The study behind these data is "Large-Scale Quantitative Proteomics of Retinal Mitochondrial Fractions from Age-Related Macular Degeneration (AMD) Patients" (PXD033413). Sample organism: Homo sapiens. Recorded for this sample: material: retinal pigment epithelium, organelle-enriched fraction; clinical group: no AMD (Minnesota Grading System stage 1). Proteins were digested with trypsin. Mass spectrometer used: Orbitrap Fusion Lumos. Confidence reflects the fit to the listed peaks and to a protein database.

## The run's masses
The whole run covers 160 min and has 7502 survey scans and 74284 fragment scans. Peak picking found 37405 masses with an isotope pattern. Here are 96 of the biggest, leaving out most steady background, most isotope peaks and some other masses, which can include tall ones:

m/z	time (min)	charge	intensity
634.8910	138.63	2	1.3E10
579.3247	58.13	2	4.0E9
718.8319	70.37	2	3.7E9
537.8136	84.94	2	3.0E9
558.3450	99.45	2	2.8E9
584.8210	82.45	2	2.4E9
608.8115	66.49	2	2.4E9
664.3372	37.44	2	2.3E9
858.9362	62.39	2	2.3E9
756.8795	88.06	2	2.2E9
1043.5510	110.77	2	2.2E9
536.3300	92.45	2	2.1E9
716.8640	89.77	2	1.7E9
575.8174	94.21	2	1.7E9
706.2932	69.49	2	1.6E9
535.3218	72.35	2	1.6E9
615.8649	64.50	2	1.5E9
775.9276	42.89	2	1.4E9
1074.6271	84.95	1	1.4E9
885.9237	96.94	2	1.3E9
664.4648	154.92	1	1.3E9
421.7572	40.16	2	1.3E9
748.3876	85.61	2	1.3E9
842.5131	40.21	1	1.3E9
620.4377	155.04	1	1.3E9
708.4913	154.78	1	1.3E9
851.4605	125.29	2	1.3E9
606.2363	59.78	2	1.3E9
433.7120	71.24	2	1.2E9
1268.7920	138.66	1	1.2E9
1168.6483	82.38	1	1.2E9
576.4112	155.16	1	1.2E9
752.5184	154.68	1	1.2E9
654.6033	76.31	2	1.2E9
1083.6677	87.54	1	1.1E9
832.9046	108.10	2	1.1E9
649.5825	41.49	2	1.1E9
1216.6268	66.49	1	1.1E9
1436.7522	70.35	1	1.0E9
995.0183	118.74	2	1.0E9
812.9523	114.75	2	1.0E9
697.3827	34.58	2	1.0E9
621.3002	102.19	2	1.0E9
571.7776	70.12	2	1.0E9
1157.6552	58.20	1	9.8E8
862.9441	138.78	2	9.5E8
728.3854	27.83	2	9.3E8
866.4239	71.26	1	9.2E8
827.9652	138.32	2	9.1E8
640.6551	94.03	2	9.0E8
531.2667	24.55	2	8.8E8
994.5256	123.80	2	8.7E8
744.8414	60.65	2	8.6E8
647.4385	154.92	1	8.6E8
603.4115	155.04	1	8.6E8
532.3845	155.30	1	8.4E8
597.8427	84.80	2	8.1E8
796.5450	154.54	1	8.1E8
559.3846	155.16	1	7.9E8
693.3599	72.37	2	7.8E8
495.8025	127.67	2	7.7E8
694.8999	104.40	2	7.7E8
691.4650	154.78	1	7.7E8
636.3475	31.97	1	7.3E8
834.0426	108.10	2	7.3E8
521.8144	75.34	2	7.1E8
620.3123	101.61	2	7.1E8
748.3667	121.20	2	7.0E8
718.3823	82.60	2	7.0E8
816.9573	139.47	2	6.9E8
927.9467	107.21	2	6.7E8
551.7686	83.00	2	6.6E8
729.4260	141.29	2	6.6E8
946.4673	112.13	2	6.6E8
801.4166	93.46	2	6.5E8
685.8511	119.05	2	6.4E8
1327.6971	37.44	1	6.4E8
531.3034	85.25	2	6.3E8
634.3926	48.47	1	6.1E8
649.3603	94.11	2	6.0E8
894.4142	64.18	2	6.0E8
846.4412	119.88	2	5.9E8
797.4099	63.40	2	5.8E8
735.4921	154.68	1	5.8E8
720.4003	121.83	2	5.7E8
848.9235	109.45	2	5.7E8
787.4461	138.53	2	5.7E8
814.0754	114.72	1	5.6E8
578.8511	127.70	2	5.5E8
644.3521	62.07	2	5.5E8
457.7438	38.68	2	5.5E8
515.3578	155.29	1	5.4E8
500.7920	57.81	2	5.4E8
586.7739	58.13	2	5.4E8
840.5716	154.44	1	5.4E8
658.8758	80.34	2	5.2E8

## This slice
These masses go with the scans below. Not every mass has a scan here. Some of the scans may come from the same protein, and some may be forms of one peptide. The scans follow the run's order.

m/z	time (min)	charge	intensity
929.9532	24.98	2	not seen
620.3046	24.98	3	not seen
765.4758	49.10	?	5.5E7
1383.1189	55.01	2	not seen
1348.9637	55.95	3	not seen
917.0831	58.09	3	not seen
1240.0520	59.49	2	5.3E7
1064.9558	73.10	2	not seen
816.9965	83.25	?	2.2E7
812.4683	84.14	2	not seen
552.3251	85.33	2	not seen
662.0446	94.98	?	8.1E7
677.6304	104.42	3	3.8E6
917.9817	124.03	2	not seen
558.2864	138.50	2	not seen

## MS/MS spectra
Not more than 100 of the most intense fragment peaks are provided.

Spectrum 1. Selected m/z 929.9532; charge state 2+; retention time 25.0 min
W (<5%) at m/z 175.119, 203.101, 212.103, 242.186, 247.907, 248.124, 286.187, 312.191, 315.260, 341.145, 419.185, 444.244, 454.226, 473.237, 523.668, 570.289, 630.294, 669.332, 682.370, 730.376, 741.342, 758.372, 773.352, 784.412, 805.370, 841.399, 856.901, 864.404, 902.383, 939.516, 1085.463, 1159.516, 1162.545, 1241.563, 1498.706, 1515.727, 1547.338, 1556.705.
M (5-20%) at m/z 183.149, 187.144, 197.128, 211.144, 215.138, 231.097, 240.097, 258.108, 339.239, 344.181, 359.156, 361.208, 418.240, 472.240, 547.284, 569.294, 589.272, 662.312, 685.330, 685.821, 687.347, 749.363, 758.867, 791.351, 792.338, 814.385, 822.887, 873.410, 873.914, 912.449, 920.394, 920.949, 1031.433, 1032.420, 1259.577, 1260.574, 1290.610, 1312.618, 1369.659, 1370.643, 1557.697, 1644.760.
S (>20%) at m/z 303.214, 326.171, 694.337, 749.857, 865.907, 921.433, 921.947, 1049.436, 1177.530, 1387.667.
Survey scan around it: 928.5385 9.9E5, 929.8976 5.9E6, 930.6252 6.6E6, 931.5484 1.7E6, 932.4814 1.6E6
Putative IDs:
* ITEQPLKEEEDEDRK | secure
Explained peaks:
ion	m/z
y11	1387.667
y8	1049.436
y11++	694.337
y12-NH3++	749.857
precursor-NH3++	921.433
y9	1177.530
y2	303.214
b3-H2O	326.171
y14++ 13C	873.914
y4	547.284
y7	920.394
b2	215.138
precursor-H2O++	920.949
y12-H2O++	749.363
internal TEQ	359.156
y14++	873.410
b4	472.240
y10	1290.610
b2-H2O	197.128
internal EQ	258.108
internal PLK	339.239
y3	418.240
y11-NH3	1370.643
a2	187.144
internal EQ-H2O	240.097
y13++	822.887
b3	344.181
y5	662.312
y6	791.351
internal TE	231.097
b11	1312.618
y8-H2O	1031.433
y11-NH3++	685.821
y13	1644.760
internal PL	211.144
y9++	589.272
y11-H2O++	685.330
y11-H2O	1369.659
b13 13C	1557.697
y8-NH3	1032.420
internal PL-CO	183.149
b5	569.294
b13	1556.705
y12-NH3	1498.706
b6	682.370
b8	939.516
y12	1515.727
b4-H2O	454.226
a4	444.244
b14++	856.901
y12++	758.372
internal LK	242.186
internal TEQ-H2O	341.145
y14-H2O++	864.404
y7-H2O	902.383
y9-H2O	1159.516
internal TE-CO	203.101
y2-NH3	286.187

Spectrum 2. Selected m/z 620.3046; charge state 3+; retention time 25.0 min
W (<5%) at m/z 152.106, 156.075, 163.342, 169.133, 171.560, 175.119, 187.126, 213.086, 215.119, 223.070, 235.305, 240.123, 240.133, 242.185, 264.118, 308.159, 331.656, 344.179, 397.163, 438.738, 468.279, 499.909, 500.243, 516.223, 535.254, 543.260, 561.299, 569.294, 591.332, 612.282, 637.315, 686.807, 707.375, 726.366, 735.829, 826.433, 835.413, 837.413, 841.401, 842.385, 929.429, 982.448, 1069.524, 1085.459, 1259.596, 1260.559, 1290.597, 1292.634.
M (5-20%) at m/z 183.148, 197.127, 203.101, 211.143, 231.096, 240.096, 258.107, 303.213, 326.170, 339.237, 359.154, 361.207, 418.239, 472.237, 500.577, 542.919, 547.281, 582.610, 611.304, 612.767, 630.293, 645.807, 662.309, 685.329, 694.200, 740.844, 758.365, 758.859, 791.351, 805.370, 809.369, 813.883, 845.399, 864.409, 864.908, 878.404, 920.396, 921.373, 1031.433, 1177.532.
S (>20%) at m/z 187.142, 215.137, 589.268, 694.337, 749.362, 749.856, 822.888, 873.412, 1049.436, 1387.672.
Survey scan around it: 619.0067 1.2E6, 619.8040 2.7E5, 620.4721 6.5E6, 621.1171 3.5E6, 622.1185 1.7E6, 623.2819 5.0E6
The same neutral mass as scan 1, in a different charge state and at about the same time. Shared peaks include that scan's y9, y9++, y10, y11, y11++, y12++, y13++ and y14++.
Putative IDs:
* ITEQPLKEEEDEDRK | secure
Explained peaks:
ion	m/z
y11++	694.337
y14++	873.412
y12-NH3++	749.856
y13++	822.888
a2	187.142
y8	1049.436
b2	215.137
y11	1387.672
y12-H2O++	749.362
y9++	589.268
y9	1177.532
y2	303.213
b2-H2O	197.127
y13-H2O++	813.883
internal EQ	258.107
y7	920.396
y4	547.281
b3-H2O	326.170
y5	662.309
y6	791.351
y14-NH3++	864.908
internal EQ-H2O	240.096
internal TE	231.096
y11-H2O++	685.329
y3	418.239
internal TE-CO	203.101
internal TEQ	359.154
internal PLK	339.237
y14-H2O++	864.409
y14+++	582.610
y12++	758.365
y8-H2O	1031.433
internal PL-CO	183.148
y10++	645.807
b4	472.237
internal PL	211.143
internal TE-H2O	213.086
y10	1290.597
internal LK	242.185
internal PLKE	468.279
b3	344.179
internal PLKEEE	726.366
b5	569.294
y8-H2O++	516.223
y5++	331.656

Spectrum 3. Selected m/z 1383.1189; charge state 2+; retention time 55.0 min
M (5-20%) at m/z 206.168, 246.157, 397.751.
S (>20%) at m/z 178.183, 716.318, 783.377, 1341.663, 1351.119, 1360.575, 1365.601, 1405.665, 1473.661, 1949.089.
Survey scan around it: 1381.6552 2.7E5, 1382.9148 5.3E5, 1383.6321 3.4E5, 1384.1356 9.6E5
Putative IDs:
* M(ox)DKEETKDWILPSDYDHAEAEAR | uncertain
Explained peaks:
ion	m/z
y12	1360.575
precursor-CH4SO++	1351.119
y13	1473.661
y7	783.377
b11	1405.665
b11-CH4SO	1341.663
y2	246.157

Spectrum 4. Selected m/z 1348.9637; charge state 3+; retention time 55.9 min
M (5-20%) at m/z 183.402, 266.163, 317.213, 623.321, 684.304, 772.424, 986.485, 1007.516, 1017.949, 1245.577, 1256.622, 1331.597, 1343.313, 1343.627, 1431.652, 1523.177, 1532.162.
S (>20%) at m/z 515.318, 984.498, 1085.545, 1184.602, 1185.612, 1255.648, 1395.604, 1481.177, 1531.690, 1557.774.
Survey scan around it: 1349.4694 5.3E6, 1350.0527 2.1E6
Putative IDs:
* KHEEVSQFKEEGDASEDSPLSSASSQAVTPDEQPTLGK | probable
Explained peaks:
ion	m/z
y9	984.498
y5	515.318
y10	1085.545
y12	1255.648
y11 13C	1185.612
y11	1184.602
b26++	1395.604
y15	1557.774
precursor-NH3+++	1343.313
y7	772.424
b25++	1331.597
b5	623.321
b2	266.163
y3	317.213

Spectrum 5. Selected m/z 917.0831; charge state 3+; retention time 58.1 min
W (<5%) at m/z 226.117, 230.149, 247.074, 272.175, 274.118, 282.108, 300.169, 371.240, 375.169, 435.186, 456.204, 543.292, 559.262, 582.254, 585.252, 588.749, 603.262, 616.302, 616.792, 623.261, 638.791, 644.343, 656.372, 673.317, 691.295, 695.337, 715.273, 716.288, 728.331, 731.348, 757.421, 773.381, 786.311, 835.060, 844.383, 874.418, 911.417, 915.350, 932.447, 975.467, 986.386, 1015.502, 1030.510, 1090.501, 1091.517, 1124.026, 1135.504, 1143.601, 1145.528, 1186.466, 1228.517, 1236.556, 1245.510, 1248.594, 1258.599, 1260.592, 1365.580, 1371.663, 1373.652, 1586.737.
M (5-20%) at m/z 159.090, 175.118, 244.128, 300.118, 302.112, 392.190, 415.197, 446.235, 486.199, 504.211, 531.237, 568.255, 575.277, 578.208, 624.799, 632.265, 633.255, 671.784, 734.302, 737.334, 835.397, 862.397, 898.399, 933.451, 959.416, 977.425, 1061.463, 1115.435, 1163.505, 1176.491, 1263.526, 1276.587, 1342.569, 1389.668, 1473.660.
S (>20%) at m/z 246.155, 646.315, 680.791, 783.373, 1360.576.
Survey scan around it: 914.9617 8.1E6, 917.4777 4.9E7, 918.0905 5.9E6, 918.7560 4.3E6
Putative IDs:
* MDKEETKDWILPSDYDHAEAEAR | secure
Explained peaks:
ion	m/z
y12	1360.576
y12++	680.791
y7	783.373
y2	246.155
y6	646.315
y13	1473.660
y9	1061.463
y11	1263.526
b11	1389.668
y5	575.277
b10	1276.587
b4	504.211
y8	898.399
y13++	737.334
y4	446.235
internal DW	302.112
y10	1176.491
b5	633.255
y7++	392.190
b9	1163.505
b8	977.425
y12-H2O	1342.569
y11++	632.265
y1	175.118
internal PSD	300.118
b8-H2O	959.416
b7	862.397
y12-H2O++	671.784
imm(W)	159.090
internal PSDYD	578.208
b6	734.302
internal DK	244.128
y9++	531.237
b4-H2O	486.199
internal DWI	415.197
y21+++ 13C	835.397
b6-H2O	716.288
internal WI-CO	272.175
a9	1135.504
b9++	582.254
b3	375.169
y14	1586.737
y10++	588.749
b11++	695.337
b11-H2O	1371.663
b2	247.074
internal WI	300.169
y13-H2O++	728.331
y21+++	835.060
internal KDWI	543.292
precursor-NH3+++	911.417
internal PSD-H2O	282.108
internal TK	230.149
b10++	638.791
a10	1248.594
y11-H2O	1245.510
internal DW-CO	274.118
y11-H2O++	623.261
b7-H2O	844.383

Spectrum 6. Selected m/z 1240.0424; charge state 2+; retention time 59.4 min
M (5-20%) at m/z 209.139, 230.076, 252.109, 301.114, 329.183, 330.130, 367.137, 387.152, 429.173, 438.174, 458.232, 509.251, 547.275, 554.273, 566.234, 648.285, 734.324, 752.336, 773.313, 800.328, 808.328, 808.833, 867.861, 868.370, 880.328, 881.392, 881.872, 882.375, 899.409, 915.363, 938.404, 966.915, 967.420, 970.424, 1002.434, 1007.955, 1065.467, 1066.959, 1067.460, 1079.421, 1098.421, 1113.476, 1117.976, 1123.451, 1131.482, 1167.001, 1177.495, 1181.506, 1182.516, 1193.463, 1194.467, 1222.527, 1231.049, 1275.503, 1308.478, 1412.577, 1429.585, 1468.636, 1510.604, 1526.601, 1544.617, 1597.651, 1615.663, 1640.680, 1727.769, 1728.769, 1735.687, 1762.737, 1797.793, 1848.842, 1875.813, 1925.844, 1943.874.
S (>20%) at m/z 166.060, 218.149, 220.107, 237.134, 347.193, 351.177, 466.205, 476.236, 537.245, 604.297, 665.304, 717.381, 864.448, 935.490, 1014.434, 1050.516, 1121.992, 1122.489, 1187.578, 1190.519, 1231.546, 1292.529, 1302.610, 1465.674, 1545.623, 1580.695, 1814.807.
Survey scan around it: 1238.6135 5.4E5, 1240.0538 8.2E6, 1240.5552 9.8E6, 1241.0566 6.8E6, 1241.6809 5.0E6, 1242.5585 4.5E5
Putative IDs:
* VHNDAQSFDYDHDAFLGAEEAK | secure
Explained peaks:
ion	m/z
b2	237.134
y6	604.297
y11	1187.578
b6	665.304
b4	466.205
b5	537.245
y7	717.381
y9	935.490
precursor-NH3++	1231.546
b20-H2O++	1122.489
b9	1014.434
b3	351.177
y13	1465.674
y8	864.448
y16	1814.807
b11	1292.529
y10	1050.516
y3	347.193
y14	1580.695
y4	476.236
y2	218.149
y20++	1121.992
y21++	1190.519
y12	1302.610
b13 13C	1545.623
y3-H2O	329.183
y5	547.275
a2	209.139
b8-NH3	882.375
b13	1544.617
precursor-H2O++	1231.049
y15 13C	1728.769
internal HND	367.137
b15	1762.737
b20++	1131.482
b7	752.336
b10	1177.495
y15	1727.769
b16	1875.813
b19++ 13C	1067.460
b15++	881.872
internal HN	252.109
b8	899.409
b14++ 13C	808.833
b13-H2O	1526.601
b12	1429.585
b14++	808.328
internal NDA	301.114
b17++ 13C	967.420
internal HNDA	438.174
b7-H2O	734.324
b8-H2O	881.392
b14	1615.663
y17-NH3	1925.844
b16++	938.404
b21++	1167.001
b18++	1002.434
internal ND	230.076
b14-H2O	1597.651
y20-NH3++	1113.476
y16-NH3	1797.793
a5	509.251
internal NDAQ	429.173
b6-NH3	648.285
b19++	1066.959
b12-NH3	1412.577
b17++	966.915
internal AEE	330.130
b11-NH3	1275.503
y4-H2O	458.232
internal GAEE	387.152
y21-H2O++	1181.506

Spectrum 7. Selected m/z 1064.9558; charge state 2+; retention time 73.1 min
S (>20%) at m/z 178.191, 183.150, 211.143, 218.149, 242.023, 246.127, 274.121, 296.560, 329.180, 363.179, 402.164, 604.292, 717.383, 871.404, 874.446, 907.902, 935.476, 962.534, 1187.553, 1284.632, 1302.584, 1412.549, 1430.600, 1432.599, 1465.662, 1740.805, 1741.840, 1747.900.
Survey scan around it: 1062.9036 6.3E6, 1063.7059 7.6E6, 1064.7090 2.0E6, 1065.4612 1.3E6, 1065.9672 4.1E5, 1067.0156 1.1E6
Relative to scan 6, this peptide measures about 350.17 Da lighter. Shared peaks include that scan's y2, y6, y7, y9, y11, y12 and y13. Moved by the same mass: scan 6's b7 to 402.164 (b4 here), b15 to 1412.549 (b12 here).
Putative IDs:
* DAQSFDYDHDAFLGAEEAK | secure
Explained peaks:
ion	m/z
b12	1412.549
y6	604.292
y13	1465.662
y11	1187.553
y12	1302.584
y7	717.383
y16++	907.902
b4	402.164
y9	935.476
y2	218.149
y3-H2O	329.180

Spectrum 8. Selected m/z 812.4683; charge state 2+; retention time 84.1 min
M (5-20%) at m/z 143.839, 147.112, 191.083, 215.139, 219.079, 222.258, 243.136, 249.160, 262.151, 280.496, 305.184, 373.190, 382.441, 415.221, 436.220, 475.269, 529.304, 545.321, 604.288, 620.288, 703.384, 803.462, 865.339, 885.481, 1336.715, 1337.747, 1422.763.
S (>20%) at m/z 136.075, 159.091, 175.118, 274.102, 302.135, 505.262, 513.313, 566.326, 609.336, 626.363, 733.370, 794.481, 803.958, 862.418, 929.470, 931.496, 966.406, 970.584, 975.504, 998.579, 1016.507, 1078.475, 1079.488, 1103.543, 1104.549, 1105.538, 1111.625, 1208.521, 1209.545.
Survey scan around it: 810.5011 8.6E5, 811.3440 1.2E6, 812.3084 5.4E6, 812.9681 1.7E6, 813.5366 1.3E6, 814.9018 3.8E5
Putative IDs:
* VGISRPFQIPPGSLR | probable
Explained peaks:
ion	m/z
y10	1111.625
b9	998.579
y6	626.363
a9	970.584
y1	175.118
precursor-NH3++	803.958
y6-NH3	609.336
b5	513.313
b8	885.481
y12-NH3	1337.747
precursor-H2O++	803.462
b13	1336.715
y5	529.304

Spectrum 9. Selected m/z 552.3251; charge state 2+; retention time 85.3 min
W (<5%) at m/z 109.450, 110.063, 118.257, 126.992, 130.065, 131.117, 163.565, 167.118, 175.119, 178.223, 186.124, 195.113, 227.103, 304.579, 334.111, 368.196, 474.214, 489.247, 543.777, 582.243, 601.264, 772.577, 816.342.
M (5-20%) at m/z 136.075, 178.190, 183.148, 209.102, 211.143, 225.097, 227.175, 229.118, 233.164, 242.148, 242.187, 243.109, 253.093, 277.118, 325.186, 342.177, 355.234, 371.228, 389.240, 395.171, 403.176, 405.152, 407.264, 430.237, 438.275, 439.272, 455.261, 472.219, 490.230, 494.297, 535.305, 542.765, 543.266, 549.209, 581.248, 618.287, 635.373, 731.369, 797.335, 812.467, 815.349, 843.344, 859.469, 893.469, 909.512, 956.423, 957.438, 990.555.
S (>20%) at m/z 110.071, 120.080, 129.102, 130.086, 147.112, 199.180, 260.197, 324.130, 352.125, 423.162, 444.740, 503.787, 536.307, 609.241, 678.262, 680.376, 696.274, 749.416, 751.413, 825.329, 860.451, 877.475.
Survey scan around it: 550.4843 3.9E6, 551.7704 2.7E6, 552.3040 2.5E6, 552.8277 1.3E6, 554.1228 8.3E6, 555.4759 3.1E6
Putative IDs:
* LIQNVFEIK | secure
Explained peaks:
ion	m/z
a2	199.180
y1	147.112
y7	877.475
imm(F)	120.080
y1-NH3	130.086
y1-H2O	129.102
y2	260.197
y7-NH3	860.451
y6	749.416
y4	536.307
b2	227.175
y7-H2O++	430.237
y7-H2O	859.469
y5	635.373
y8	990.555
internal IQNV	455.261
internal QNV	342.177
y3	389.240
y3-H2O	371.228
internal NVFE	490.230
b3	355.234
y2-H2O	242.187
internal QNVF	489.247

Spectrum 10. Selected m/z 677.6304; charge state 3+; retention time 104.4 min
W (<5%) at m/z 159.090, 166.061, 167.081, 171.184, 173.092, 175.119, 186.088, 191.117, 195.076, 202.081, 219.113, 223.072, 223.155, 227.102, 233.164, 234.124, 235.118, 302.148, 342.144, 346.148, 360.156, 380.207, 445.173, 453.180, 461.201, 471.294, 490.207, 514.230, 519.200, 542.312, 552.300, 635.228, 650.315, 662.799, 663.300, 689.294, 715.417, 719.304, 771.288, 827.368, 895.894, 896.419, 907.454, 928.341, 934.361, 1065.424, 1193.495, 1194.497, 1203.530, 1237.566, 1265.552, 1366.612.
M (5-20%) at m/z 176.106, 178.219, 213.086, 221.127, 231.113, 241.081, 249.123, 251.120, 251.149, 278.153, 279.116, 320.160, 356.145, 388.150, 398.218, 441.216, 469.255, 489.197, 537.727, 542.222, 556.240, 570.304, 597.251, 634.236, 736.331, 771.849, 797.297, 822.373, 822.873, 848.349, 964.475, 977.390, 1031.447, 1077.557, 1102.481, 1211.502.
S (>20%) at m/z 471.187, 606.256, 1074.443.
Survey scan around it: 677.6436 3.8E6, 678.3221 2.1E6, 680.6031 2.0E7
Putative IDs:
* (pyro)-EEFTAFLHPEEYDYMK | favoured
Explained peaks:
ion	m/z
y8	1074.443
b4-H2O	471.187
y9++	606.256
internal FLH	398.218
internal FT-CO	221.127
y12++	771.849
internal FT-H2O	231.113
internal LH	251.149
b4	489.197
y13++ 13C	822.873
b5-H2O	542.222
y9	1211.502
y2	278.153
y11++	736.331
y3	441.216
y13++	822.373
y8++	537.727
internal PEEYD	634.236
y6	848.349
b3	388.150
internal FT	249.123
y9-H2O++	597.251
internal AFLH	469.255
internal FTA	320.160
b2	241.081
internal PEE	356.145
a2	213.086
internal PEEYDY	797.297
y7	977.390
y4	556.240
y5	719.304
y9-H2O 13C	1194.497
internal LH-CO	223.155
internal HP	235.118
y9-H2O	1193.495
internal FTA-H2O	302.148
internal AF	219.113
y10++ 13C	663.300
y5++	360.156
a4	461.201
internal PE	227.102
b6-H2O	689.294
b2-H2O	223.072
internal AF-CO	191.117
internal TA	173.092
y10++	662.799

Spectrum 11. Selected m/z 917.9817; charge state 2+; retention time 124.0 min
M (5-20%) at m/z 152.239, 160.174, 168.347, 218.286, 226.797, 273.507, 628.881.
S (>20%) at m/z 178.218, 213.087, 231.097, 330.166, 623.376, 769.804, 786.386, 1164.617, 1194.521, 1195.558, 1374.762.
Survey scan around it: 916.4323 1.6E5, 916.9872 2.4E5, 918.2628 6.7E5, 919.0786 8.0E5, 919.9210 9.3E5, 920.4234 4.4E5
Putative IDs:
* TEVMPLALEVVNTYQK | probable
Explained peaks:
ion	m/z
b2	231.097
b3	330.166
y12	1374.762
y10	1164.617
b2-H2O	213.087
internal PLALEV	623.376

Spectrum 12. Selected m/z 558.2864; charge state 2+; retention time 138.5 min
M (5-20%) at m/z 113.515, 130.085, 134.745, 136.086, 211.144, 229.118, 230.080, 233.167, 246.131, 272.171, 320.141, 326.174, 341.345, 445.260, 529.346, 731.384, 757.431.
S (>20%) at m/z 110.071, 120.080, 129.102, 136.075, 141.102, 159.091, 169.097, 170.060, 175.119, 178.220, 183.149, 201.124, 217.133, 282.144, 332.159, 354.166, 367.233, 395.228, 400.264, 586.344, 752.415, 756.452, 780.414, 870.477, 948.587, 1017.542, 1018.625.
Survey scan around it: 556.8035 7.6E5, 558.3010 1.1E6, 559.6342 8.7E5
Putative IDs: not identified

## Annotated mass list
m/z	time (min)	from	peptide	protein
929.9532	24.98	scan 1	ITEQPLKEEEDEDRK	ERMN
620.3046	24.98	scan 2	ITEQPLKEEEDEDRK	ERMN
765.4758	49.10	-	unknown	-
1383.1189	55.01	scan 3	M(ox)DKEETKDWILPSDYDHAEAEAR (uncertain)	CALU, if the peptide is right
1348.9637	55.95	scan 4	KHEEVSQFKEEGDASEDSPLSSASSQAVTPDEQPTLGK	ERMN
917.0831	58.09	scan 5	MDKEETKDWILPSDYDHAEAEAR	CALU
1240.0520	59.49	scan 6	VHNDAQSFDYDHDAFLGAEEAK	CALU
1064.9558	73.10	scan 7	DAQSFDYDHDAFLGAEEAK	CALU
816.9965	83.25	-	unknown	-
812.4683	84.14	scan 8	VGISRPFQIPPGSLR	INPP5K
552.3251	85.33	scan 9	LIQNVFEIK	EXOC5
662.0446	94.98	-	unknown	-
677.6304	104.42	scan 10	(pyro)-EEFTAFLHPEEYDYMK (uncertain)	CALU, if the peptide is right
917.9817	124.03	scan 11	TEVMPLALEVVNTYQK	CRYBG3
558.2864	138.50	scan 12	unknown	-

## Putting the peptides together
- Scans 1, 2 and 4: 2 peptides of Ermin (ERMN, Q8TAM6). These scans cover residues 134-148 and 209-246 of its 284 residues.
- Scans 5, 6 and 7: 3 peptides of Calumenin (CALU, O43852). These scans cover residues 38-59 and 249-271 of its 315 residues. Scans 3 and 10 may belong here too.